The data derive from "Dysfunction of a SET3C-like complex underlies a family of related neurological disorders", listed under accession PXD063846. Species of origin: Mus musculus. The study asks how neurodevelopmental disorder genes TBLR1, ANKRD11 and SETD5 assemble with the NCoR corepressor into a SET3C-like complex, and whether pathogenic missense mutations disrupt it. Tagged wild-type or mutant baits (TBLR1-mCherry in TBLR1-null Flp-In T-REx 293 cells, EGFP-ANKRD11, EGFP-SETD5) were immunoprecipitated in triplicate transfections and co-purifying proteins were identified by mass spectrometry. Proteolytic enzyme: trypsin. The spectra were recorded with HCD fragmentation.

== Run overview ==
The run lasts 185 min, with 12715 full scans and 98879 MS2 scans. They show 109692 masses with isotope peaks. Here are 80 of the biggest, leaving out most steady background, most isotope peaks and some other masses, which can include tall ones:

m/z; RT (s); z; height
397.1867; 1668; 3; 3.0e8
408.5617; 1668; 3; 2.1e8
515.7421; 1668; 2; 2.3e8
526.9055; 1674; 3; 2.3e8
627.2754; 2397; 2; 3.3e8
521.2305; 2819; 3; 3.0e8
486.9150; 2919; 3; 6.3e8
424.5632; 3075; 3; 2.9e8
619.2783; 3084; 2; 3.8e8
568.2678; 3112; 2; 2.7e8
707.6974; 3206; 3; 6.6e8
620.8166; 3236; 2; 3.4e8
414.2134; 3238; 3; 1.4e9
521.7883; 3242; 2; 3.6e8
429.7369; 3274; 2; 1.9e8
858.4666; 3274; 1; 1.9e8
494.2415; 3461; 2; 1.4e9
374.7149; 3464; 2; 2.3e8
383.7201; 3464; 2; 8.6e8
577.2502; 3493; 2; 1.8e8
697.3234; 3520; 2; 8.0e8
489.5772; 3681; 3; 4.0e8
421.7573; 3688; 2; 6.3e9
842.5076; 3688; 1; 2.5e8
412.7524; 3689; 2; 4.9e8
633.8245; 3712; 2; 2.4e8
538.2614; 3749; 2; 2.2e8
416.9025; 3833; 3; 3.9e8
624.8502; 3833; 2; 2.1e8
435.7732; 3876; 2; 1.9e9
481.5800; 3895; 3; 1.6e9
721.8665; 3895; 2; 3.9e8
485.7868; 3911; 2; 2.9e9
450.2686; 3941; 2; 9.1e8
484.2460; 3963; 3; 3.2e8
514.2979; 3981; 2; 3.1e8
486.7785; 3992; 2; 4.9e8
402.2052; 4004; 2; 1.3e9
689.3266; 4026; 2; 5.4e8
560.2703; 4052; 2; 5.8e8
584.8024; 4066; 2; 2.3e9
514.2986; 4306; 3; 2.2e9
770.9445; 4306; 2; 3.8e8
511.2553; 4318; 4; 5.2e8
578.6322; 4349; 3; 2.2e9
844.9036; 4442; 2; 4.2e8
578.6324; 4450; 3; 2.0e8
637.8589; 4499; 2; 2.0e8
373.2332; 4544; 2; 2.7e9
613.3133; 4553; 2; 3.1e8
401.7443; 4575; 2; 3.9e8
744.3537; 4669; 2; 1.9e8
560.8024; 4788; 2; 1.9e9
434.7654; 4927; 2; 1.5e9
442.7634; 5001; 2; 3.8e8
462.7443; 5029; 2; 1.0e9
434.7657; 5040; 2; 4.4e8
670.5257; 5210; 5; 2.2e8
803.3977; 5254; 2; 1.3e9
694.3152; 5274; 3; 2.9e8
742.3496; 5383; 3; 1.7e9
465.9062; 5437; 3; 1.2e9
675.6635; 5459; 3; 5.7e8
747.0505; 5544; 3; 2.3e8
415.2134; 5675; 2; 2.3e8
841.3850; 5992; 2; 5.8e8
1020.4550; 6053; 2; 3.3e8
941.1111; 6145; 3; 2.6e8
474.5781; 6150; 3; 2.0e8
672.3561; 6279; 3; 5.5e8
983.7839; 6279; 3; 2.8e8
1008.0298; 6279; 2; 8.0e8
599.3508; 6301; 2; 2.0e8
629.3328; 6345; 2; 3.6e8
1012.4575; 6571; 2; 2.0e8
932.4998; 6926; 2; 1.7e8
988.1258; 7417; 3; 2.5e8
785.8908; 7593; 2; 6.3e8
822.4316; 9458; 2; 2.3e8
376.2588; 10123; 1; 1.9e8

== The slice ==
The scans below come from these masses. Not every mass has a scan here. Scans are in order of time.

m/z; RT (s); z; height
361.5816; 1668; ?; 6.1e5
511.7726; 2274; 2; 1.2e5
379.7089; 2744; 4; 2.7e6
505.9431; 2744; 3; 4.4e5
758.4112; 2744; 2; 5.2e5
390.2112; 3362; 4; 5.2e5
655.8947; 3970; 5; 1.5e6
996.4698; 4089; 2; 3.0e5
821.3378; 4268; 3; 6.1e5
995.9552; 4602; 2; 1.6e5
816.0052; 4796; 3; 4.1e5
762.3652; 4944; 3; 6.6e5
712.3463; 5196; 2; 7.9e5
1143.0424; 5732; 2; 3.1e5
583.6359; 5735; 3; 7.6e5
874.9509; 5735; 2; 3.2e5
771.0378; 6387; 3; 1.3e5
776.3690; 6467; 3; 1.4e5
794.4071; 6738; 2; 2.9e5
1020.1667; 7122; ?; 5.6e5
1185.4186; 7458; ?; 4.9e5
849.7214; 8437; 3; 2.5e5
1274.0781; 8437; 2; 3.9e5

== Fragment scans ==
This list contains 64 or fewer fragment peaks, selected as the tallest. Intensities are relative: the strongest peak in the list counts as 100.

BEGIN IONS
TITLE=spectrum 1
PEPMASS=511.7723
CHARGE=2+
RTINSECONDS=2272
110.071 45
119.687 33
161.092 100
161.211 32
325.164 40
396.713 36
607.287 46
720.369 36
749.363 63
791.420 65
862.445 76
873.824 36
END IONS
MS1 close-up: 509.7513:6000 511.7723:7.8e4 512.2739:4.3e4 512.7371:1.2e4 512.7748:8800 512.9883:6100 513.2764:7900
Matched peaks:
mz,ion
161.092,y2 +AA
720.369,b7
791.420,b8 +A
862.445,b9 +A
110.071,imm H
Possible sequences:
1) LAQQHAAAAAA - more likely than not

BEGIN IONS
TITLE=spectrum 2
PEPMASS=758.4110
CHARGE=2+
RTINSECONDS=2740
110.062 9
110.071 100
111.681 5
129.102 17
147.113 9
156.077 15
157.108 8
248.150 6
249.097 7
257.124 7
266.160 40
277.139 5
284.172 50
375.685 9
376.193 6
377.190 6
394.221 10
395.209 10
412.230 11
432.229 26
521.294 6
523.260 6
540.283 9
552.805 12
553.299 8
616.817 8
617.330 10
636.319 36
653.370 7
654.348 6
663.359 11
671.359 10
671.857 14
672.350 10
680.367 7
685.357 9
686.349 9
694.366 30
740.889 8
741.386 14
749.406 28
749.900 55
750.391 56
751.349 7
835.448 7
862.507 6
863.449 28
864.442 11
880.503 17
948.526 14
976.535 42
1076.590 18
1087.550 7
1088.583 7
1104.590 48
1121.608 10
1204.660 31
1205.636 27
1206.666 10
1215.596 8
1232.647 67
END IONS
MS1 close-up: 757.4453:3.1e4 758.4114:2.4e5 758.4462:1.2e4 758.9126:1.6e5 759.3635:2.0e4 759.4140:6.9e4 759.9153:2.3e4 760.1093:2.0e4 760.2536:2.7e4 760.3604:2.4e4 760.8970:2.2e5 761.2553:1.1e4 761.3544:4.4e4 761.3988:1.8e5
Matched peaks:
mz,ion
147.113,y1 +K
284.172,y2 +H
412.230,y3 +Q
540.283,y4 +Q
653.370,y5 +L
880.503,y7 +NL
680.367,y11++
521.294,b4
636.319,b5 +D
375.685,b6++ +N
863.449,b7 +L
432.229,b7++
976.535,b8 +L
1104.590,b9 +Q
552.805,b9++
1232.647,b10 +Q
616.817,b10++
685.357,b11++ +H
129.102,y1-H2O
266.160,y2-H2O
394.221,y3-H2O
395.209,y3-NH3
523.260,y4-NH3
1204.660,y10-H2O
1205.636,y10-NH3
671.359,y11-H2O++
671.857,y11-NH3++
277.139,b2-NH3
1087.550,b9-NH3
835.448,a7
1076.590,a9
749.406,parent-H2O++
749.900,parent-NH3++
257.124,int QQ
110.071,imm H
Possible sequences:
1) RHNLDNLLQQHK - almost certain

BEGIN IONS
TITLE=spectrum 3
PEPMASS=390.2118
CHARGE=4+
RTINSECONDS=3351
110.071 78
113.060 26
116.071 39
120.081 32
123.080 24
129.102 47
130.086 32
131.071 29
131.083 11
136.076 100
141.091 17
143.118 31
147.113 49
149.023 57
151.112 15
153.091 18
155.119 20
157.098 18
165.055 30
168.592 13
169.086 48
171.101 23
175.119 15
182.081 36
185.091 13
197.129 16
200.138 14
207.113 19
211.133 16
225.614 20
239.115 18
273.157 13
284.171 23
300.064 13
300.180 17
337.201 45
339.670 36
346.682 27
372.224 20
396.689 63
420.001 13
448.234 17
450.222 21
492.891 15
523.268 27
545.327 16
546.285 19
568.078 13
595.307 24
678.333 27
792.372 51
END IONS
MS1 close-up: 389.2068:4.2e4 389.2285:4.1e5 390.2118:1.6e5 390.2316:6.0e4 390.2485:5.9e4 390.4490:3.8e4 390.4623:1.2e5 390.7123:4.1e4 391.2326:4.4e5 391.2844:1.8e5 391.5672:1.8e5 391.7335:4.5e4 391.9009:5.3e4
Compared with scan 2, the neutral mass is about 42.01 Da heavier. Shared peaks include that scan's y1 and y2. Shifted by that mass, divided by the ion's charge: scan 2's b5 to 678.333, b6++ to 396.689.
Matched peaks:
mz,ion
147.113,y1 +K
284.171,y2 +H
168.592,b2++ +(ac)-RH
450.222,b3 +N
225.614,b3++
678.333,b5 +LD
339.670,b5++
792.372,b6 +N
396.689,b6++
129.102,y1-H2O
130.086,y1-NH3
110.071,imm H
Possible sequences:
1) (ac)-RHNLDNLLQQHK - highly likely

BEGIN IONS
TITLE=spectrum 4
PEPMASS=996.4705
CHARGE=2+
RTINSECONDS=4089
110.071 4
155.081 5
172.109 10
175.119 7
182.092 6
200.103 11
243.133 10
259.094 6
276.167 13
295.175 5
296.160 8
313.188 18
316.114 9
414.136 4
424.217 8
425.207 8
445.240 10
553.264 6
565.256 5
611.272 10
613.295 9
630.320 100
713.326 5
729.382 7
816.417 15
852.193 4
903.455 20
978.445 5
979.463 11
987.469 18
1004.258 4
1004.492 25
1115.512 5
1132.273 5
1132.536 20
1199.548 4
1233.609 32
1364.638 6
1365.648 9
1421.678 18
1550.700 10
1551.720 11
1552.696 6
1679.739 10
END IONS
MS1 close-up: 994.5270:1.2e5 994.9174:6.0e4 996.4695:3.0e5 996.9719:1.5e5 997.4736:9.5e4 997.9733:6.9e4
Matched peaks:
mz,ion
175.119,y1 +R
276.167,y2 +T
630.320,y5 +PQE
729.382,y6 +V
816.417,y7 +S
903.455,y8 +S
1004.492,y9 +T
1233.609,y11 +TQ
1364.638,y12 +M
1421.678,y13 +G
1550.700,y14 +E
1679.739,y15 +E
200.103,b2 +QA
313.188,b3 +L
613.295,y5-NH3
1115.512,y10-NH3
182.092,b2-H2O
295.175,b3-H2O
296.160,b3-NH3
424.217,b4-H2O
425.207,b4-NH3
553.264,b5-H2O
611.272,b6-NH3
172.109,a2
987.469,parent-H2O++
243.133,int LE
259.094,int EE
316.114,int EEG
1365.648,y12 M+1
Possible sequences:
1) QALEEGMTQTSSVPQETR - almost certain

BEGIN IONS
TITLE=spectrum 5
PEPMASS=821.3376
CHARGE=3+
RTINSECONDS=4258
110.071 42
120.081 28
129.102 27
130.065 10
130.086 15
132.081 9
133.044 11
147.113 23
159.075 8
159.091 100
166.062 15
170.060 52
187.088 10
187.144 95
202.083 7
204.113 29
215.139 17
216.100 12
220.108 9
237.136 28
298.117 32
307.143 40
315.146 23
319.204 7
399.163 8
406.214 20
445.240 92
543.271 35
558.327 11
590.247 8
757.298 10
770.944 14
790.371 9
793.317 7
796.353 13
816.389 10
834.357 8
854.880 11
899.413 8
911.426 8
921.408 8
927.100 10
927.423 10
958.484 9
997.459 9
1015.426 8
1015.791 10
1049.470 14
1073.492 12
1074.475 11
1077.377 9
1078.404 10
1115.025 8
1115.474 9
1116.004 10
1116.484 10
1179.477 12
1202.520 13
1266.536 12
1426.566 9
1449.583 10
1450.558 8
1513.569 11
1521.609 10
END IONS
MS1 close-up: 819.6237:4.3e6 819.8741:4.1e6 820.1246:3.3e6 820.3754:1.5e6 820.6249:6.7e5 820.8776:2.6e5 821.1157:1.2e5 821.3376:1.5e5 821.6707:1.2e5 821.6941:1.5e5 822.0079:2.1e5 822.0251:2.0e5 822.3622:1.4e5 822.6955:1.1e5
Matched peaks:
mz,ion
147.113,y1 +K
307.143,y2 +C(cam)
406.214,y3 +V
543.271,y4 +H
816.389,y6 +C(cam)I
1179.477,y9 +TDM(ox)
590.247,y9++
1266.536,y10 +S
1426.566,y11 +C(cam)
1513.569,y12 +S
757.298,y12++
315.146,b2 +WQ
129.102,y1-H2O
130.086,y1-NH3
298.117,b2-NH3
110.071,imm H
120.081,imm F
133.044,imm C(cam)
159.091,imm W
Possible sequences:
1) WQSNNTFASC(cam)STDM(ox)C(cam)IHVC(cam)K - almost certain

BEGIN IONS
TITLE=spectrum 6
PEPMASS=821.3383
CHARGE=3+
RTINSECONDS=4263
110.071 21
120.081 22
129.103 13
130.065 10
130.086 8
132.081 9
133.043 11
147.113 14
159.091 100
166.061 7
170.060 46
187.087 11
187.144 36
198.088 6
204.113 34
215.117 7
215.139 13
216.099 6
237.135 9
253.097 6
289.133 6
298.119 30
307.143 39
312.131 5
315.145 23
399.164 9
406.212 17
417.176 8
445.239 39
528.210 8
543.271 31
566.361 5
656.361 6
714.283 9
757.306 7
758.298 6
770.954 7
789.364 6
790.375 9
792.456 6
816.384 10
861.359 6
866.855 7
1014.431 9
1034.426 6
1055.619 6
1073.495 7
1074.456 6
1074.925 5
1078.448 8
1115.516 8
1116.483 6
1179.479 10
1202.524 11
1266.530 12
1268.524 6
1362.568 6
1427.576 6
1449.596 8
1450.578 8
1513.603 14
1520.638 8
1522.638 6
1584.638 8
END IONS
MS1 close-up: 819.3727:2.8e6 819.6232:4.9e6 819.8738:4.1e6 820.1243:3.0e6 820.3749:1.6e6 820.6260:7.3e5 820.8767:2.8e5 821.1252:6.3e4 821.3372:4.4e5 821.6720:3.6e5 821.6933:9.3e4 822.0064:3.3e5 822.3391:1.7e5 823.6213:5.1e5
Same precursor as scan 5 and at about the same time. The peaks in common include that scan's b2, y1, y2, y3, y4, y6, y10 and y12++.
Matched peaks:
mz,ion
147.113,y1 +K
307.143,y2 +C(cam)
406.212,y3 +V
543.271,y4 +H
656.361,y5 +I
816.384,y6 +C(cam)
1078.448,y8 +DM(ox)
1266.530,y10 +ST
1513.603,y12 +SC(cam)
757.306,y12++
1584.638,y13 +A
315.145,b2 +WQ
129.103,y1-H2O
130.086,y1-NH3
289.133,y2-H2O
1202.524,y10-CH4SO
1362.568,y11-CH4SO
1449.596,y12-CH4SO
1520.638,y13-CH4SO
298.119,b2-NH3
714.283,b6-NH3
861.359,b7-NH3
198.088,int QS-H2O
216.099,int QS
237.135,int HV
417.176,int SNNT
110.071,imm H
120.081,imm F
133.043,imm C(cam)
159.091,imm W
Possible sequences:
1) WQSNNTFASC(cam)STDM(ox)C(cam)IHVC(cam)K - almost certain

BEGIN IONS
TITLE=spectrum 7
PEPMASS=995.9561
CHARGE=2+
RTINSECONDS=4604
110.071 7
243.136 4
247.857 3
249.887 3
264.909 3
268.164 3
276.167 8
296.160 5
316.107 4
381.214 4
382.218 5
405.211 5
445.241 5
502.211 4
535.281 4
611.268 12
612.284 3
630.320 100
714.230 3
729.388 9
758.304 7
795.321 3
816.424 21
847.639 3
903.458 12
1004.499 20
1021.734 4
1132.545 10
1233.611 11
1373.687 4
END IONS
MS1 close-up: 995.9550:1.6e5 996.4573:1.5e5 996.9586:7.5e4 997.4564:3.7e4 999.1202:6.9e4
Against scan 4, this peptide measures about 1.03 Da lighter. The peaks in common include that scan's y2, y5, y6, y7, y8, y9 and y11.
Matched peaks:
mz,ion
276.167,y2 +TR
405.211,y3 +E
630.320,y5 +PQ
729.388,y6 +V
816.424,y7 +S
903.458,y8 +S
1004.499,y9 +T
1132.545,y10 +Q
1233.611,y11 +T
296.160,b3 +(pyro)-QAL
611.268,b6 +EEG
758.304,b7 +M(ox)
268.164,a3
243.136,int LE
Possible sequences:
1) (pyro)-QALEEGM(ox)TQTSSVPQETR - almost certain

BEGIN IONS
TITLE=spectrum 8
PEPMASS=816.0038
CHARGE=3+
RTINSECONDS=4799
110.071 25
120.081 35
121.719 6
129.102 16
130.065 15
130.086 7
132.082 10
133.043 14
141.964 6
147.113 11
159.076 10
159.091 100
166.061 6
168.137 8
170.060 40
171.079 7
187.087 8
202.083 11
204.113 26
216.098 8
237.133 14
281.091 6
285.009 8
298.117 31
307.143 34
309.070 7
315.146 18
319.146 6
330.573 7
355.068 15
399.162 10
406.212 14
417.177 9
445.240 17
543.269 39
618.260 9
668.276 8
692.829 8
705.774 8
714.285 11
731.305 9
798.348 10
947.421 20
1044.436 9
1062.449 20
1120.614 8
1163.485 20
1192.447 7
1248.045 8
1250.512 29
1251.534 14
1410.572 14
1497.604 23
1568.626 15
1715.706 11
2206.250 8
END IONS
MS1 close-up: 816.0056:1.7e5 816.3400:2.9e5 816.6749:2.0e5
Against scan 5, the neutral mass is about 16.00 Da lighter. Shared peaks include that scan's b2, y1, y2, y3 and y4. Shifted by that mass: scan 5's y9 to 1163.485, y10 to 1250.512, y11 to 1410.572.
Matched peaks:
mz,ion
147.113,y1 +K
307.143,y2 +C(cam)
406.212,y3 +V
543.269,y4 +H
947.421,y7 +MC(cam)I
1062.449,y8 +D
1163.485,y9 +T
1250.512,y10 +S
1410.572,y11 +C(cam)
705.774,y11++
1497.604,y12 +S
1568.626,y13 +A
1715.706,y14 +F
315.146,b2 +WQ
731.305,b6
129.102,y1-H2O
130.086,y1-NH3
1044.436,y8-H2O
298.117,b2-NH3
714.285,b6-NH3
159.076,int AS
202.083,int SN
216.098,int QS
237.133,int HV
110.071,imm H
120.081,imm F
133.043,imm C(cam)
159.091,imm W
Possible sequences:
1) WQSNNTFASC(cam)STDMC(cam)IHVC(cam)K - almost certain

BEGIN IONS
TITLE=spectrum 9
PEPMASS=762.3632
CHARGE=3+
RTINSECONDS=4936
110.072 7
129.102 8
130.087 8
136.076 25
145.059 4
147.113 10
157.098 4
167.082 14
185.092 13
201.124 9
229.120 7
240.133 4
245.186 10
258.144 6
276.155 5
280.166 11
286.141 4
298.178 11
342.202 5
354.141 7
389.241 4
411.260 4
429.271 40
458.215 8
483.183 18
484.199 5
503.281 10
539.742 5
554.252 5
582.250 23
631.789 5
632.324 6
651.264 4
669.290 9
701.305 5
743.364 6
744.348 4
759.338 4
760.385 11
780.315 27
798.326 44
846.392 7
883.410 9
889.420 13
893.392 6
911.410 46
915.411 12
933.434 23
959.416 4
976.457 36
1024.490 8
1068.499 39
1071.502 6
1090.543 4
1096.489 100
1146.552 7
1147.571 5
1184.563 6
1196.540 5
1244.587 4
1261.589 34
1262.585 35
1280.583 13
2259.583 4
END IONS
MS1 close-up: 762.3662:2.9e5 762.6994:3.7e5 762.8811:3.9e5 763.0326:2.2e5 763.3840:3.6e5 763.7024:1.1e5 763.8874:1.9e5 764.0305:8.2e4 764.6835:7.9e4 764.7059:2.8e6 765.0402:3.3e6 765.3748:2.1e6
Matched peaks:
mz,ion
147.113,y1 +K
276.155,y2 +E
389.241,y3 +L
503.281,y4 +N
632.324,y5 +E
760.385,y6 +Q
889.420,y7 +E
976.457,y8 +S
1146.552,y10 +GL
1261.589,y11 +D
354.141,b3 +SEH
483.183,b4 +E
582.250,b5 +V
669.290,b6 +S
798.326,b7 +E
911.410,b8 +I
1024.490,b9 +I
1196.540,b11 +DG
129.102,y1-H2O
130.087,y1-NH3
258.144,y2-H2O
743.364,y6-NH3
959.416,y8-NH3
651.264,b6-H2O
780.315,b7-H2O
893.392,b8-H2O
554.252,a5
883.410,a8
201.124,int LS
229.120,int EV
286.141,int IDG
342.202,int IID
110.072,imm H
1262.585,y11 M+1
Possible sequences:
1) SEHEVSEIIDGLSEQENLEK - almost certain

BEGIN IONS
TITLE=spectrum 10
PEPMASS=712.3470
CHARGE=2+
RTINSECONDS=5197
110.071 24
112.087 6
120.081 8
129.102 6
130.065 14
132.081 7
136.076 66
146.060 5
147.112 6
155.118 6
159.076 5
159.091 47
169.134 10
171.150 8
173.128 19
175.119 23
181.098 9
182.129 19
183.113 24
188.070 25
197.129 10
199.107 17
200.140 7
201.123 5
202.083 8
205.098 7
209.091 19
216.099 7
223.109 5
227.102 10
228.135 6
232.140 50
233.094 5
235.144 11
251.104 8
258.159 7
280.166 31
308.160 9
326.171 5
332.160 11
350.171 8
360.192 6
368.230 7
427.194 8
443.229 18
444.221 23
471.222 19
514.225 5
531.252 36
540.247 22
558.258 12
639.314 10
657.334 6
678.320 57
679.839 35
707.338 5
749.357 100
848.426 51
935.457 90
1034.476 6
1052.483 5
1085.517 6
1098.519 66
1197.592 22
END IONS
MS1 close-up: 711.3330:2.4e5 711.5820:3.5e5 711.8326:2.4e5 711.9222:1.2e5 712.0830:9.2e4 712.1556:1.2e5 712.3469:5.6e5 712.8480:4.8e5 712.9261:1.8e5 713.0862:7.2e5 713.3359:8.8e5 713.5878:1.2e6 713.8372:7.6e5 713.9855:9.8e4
Matched peaks:
mz,ion
175.119,y1 +R
232.140,y2 +G
444.221,y4 +PD
531.252,y5 +S
678.320,y6 +F
749.357,y7 +A
848.426,y8 +V
935.457,y9 +S
1098.519,y10 +Y
1197.592,y11 +V
227.102,b2 +EP
326.171,b3 +V
427.194,y4-NH3
514.225,y5-NH3
639.314,y12-NH3++
209.091,b2-H2O
308.160,b3-H2O
471.222,b4-H2O
558.258,b5-H2O
199.107,a2
169.134,int PV-CO
197.129,int PV
223.109,int YS-CO
233.094,int YS-H2O
251.104,int YS
332.160,int FSP
350.171,int VYS
360.192,int PVY
112.087,imm R-NH3
120.081,imm F
136.076,imm Y
Possible sequences:
1) EPVYSVAFSPDGR - almost certain

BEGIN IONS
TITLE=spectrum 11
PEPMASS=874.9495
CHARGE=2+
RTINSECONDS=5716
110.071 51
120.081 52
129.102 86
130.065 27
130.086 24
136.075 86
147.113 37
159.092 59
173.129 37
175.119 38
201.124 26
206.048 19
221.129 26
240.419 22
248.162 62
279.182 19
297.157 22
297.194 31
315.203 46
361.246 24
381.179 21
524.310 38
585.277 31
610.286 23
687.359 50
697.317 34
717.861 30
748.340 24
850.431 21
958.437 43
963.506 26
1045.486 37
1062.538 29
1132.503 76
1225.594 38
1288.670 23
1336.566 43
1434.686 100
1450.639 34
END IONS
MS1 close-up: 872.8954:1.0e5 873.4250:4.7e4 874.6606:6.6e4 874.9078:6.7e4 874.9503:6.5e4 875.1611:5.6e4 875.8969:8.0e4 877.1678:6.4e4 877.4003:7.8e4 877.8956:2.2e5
Matched peaks:
mz,ion
147.113,y1 +K
248.162,y2 +T
361.246,y3 +L
524.310,y4 +Y
687.359,y5 +Y
850.431,y6 +Y
963.506,y7 +L
1434.686,y11
717.861,y11++
315.203,b3 +KSV
1062.538,b9
1225.594,b10 +Y
129.102,y1-H2O
130.086,y1-NH3
297.194,b3-H2O
1045.486,b9-NH3
748.340,int PDC(cam)VLY
136.075,imm Y
Possible sequences:
1) KSVPDC(cam)VLYYYLTK - almost certain

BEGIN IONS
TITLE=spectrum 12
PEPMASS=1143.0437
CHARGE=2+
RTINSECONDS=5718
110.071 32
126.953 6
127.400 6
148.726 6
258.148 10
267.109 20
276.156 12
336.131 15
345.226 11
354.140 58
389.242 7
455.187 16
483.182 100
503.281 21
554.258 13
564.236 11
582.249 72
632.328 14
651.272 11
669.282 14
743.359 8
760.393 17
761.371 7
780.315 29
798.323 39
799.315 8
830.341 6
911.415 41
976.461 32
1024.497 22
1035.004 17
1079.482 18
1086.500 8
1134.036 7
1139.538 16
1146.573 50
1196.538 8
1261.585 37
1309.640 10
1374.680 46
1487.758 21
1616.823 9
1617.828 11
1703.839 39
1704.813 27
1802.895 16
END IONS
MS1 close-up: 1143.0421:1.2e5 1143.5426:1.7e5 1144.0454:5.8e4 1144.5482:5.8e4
The same neutral mass as scan 9, at another charge, but 13 min later. Recurring here: scan 9's y2, y3, y4, y5, y6, y8, y10 and y11.
Matched peaks:
mz,ion
276.156,y2 +EK
389.242,y3 +L
503.281,y4 +N
632.328,y5 +E
760.393,y6 +Q
976.461,y8 +SE
1146.573,y10 +GL
1261.585,y11 +D
1374.680,y12 +I
1487.758,y13 +I
1616.823,y14 +E
1703.839,y15 +S
1802.895,y16 +V
1035.004,y18++ +HE
354.140,b3 +SEH
483.182,b4 +E
582.249,b5 +V
669.282,b6 +S
798.323,b7 +E
911.415,b8 +I
1024.497,b9 +I
1139.538,b10 +D
1196.538,b11 +G
1309.640,b12 +L
258.148,y2-H2O
743.359,y6-NH3
336.131,b3-H2O
564.236,b5-H2O
651.272,b6-H2O
780.315,b7-H2O
455.187,a4
554.258,a5
1134.036,parent-H2O++
267.109,int EH
110.071,imm H
1617.828,y14 M+1
Possible sequences:
1) SEHEVSEIIDGLSEQENLEK - almost certain

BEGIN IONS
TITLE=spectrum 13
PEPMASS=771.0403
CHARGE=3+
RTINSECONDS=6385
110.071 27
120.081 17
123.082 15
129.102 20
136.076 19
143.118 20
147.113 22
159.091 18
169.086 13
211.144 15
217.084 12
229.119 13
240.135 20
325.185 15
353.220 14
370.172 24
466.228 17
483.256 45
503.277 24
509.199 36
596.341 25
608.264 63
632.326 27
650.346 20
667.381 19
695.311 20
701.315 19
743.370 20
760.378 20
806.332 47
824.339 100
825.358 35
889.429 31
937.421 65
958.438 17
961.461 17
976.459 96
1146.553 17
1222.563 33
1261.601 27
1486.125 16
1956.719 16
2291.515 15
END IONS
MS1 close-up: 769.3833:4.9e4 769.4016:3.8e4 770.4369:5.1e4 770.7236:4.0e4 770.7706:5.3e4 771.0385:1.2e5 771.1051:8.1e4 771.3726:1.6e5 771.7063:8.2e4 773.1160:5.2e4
Against scan 12, this peptide measures about 26.03 Da heavier. Shared peaks include that scan's y4, y5, y6, y8, y10 and y11. Moved by the same mass: that scan's b4 to 509.199, b5 to 608.264, b6 to 695.311, b7 to 824.339, b8 to 937.421.
Matched peaks:
mz,ion
147.113,y1 +K
503.277,y4 +NLE
632.326,y5 +E
760.378,y6 +Q
889.429,y7 +E
976.459,y8 +S
1146.553,y10 +GL
1261.601,y11 +D
509.199,b4
608.264,b5 +V
695.311,b6 +S
824.339,b7 +E
937.421,b8 +I
1222.563,b11 +IDG
129.102,y1-H2O
743.370,y6-NH3
958.438,y8-H2O
806.332,b7-H2O
217.084,int SE
229.119,int EV
110.071,imm H
Possible sequences:
1) (+26)-SEHEVSEIIDGLSEQENLEK - more likely than not

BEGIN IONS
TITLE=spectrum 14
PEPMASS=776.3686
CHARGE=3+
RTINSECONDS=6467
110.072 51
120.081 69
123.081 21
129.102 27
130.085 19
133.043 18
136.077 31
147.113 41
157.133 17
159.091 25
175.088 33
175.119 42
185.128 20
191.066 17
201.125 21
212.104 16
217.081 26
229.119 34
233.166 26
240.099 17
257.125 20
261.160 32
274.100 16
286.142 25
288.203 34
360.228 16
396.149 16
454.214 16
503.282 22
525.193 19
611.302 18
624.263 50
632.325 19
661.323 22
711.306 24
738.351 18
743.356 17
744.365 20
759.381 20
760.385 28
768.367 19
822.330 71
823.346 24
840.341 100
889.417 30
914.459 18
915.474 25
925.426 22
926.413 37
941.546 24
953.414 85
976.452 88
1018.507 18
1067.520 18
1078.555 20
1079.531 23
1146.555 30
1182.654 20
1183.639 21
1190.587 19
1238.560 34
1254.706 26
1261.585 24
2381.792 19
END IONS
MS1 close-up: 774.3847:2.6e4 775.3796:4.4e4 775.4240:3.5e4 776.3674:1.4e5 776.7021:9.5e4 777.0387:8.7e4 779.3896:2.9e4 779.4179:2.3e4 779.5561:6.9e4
Against scan 12, the neutral mass is about 42.01 Da heavier. The peaks in common include scan 12's y4, y5, y6, y8, y10 and y11. Shifted by that mass: that scan's b3 to 396.149, b4 to 525.193, b5 to 624.263, b6 to 711.306, b7 to 840.341.
Matched peaks:
mz,ion
147.113,y1 +K
503.282,y4 +NLE
632.325,y5 +E
760.385,y6 +Q
889.417,y7 +E
976.452,y8 +S
1146.555,y10 +GL
1261.585,y11 +D
396.149,b3 +(ac)-SEH
525.193,b4 +E
624.263,b5 +V
711.306,b6 +S
840.341,b7 +E
953.414,b8 +I
1238.560,b11 +IDG
129.102,y1-H2O
130.085,y1-NH3
743.356,y6-NH3
822.330,b7-H2O
925.426,a8
201.125,int LS
217.081,int SE
229.119,int EV
286.142,int IDG
110.072,imm H
Possible sequences:
1) (ac)-SEHEVSEIIDGLSEQENLEK - more likely than not

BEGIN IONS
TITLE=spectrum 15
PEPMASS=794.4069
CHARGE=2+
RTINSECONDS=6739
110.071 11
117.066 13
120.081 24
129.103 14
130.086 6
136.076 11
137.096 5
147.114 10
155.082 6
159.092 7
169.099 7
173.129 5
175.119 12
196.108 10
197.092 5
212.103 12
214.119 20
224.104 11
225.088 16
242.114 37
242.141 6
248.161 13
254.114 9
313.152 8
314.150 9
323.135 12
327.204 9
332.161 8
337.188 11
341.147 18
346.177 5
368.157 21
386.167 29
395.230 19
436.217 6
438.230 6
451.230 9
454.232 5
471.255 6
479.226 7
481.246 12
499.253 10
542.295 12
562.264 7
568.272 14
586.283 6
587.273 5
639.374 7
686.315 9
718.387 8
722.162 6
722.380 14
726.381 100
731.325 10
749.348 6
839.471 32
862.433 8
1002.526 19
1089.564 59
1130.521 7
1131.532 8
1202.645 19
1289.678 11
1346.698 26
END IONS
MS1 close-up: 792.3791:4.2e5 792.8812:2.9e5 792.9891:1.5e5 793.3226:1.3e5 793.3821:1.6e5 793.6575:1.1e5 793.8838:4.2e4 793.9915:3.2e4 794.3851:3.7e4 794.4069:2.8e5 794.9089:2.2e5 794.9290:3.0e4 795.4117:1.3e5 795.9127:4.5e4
Matched peaks:
mz,ion
147.114,y1 +K
248.161,y2 +T
395.230,y3 +F
542.295,y4 +F
726.381,y6 +PS
839.471,y7 +L
1002.526,y8 +Y
1089.564,y9 +S
1202.645,y10 +I
1289.678,y11 +S
1346.698,y12 +G
722.380,y13++ +P
242.114,b2 +(cam)-SP
386.167,b4 +GS
499.253,b5 +I
586.283,b6 +S
749.348,b7 +Y
862.433,b8 +L
129.103,y1-H2O
130.086,y1-NH3
224.104,b2-H2O
368.157,b4-H2O
481.246,b5-H2O
568.272,b6-H2O
117.066,a1
214.119,a2
471.255,a5
155.082,int PG
314.150,int PSF-H2O
332.161,int PSF
479.226,int PSFF
120.081,imm F
136.076,imm Y
Possible sequences:
1) (cam)-SPGSISYLPSFFTK - more likely than not

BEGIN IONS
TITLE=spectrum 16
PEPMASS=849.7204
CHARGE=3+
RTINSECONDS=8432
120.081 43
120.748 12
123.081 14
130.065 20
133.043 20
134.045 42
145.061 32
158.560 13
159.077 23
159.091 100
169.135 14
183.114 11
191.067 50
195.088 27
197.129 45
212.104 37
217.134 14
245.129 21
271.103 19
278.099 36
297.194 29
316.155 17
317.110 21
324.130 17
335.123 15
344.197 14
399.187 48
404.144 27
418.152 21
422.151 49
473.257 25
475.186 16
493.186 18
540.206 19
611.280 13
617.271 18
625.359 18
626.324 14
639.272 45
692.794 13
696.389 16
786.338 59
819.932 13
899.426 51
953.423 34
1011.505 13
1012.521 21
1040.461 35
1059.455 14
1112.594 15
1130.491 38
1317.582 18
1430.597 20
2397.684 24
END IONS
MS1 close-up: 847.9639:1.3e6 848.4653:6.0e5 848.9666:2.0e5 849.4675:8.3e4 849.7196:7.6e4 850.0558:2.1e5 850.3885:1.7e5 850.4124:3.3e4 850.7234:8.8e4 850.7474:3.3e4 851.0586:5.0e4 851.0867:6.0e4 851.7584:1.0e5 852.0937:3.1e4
Matched peaks:
mz,ion
134.045,y1 +D
191.067,y2 +G
278.099,y3 +S
335.123,y4 +G
422.151,y5 +S
493.186,y6 +A
195.088,b2 +GH
324.130,b3 +E
540.206,b5 +SE
639.272,b6 +V
786.338,b7 +F
899.426,b8 +I
1059.455,b9 +C(cam)
1130.491,b10 +A
1430.597,b12 +WN
317.110,y4-H2O
404.144,y5-H2O
475.186,y6-H2O
611.280,a6
145.061,int SG
159.077,int AS
169.135,int PV-CO
197.129,int PV
212.104,int NP
399.187,int PVSD
418.152,int C(cam)AW
625.359,int PVSDLL
120.081,imm F
133.043,imm C(cam)
159.091,imm W
Possible sequences:
1) GHESEVFIC(cam)AWNPVSDLLASGSGD - almost certain

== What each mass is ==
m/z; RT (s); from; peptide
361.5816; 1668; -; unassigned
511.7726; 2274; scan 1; LAQQHAAAAAA (uncertain)
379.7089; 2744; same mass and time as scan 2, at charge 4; RHNLDNLLQQHK
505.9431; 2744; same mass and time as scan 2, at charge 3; RHNLDNLLQQHK
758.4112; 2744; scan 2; RHNLDNLLQQHK
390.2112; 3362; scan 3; (ac)-RHNLDNLLQQHK
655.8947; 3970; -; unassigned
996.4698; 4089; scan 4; QALEEGMTQTSSVPQETR
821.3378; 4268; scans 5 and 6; WQSNNTFASC(cam)STDM(ox)C(cam)IHVC(cam)K
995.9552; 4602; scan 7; (pyro)-QALEEGM(ox)TQTSSVPQETR
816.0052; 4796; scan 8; WQSNNTFASC(cam)STDMC(cam)IHVC(cam)K
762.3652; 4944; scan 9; SEHEVSEIIDGLSEQENLEK
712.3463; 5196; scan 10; EPVYSVAFSPDGR
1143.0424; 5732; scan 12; SEHEVSEIIDGLSEQENLEK
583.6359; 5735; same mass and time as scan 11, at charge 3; KSVPDC(cam)VLYYYLTK
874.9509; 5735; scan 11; KSVPDC(cam)VLYYYLTK
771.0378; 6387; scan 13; (+26)-SEHEVSEIIDGLSEQENLEK (uncertain)
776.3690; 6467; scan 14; (ac)-SEHEVSEIIDGLSEQENLEK (uncertain)
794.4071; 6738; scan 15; (cam)-SPGSISYLPSFFTK (uncertain)
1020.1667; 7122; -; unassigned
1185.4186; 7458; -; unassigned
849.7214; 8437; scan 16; GHESEVFIC(cam)AWNPVSDLLASGSGD
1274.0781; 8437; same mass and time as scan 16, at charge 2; GHESEVFIC(cam)AWNPVSDLLASGSGD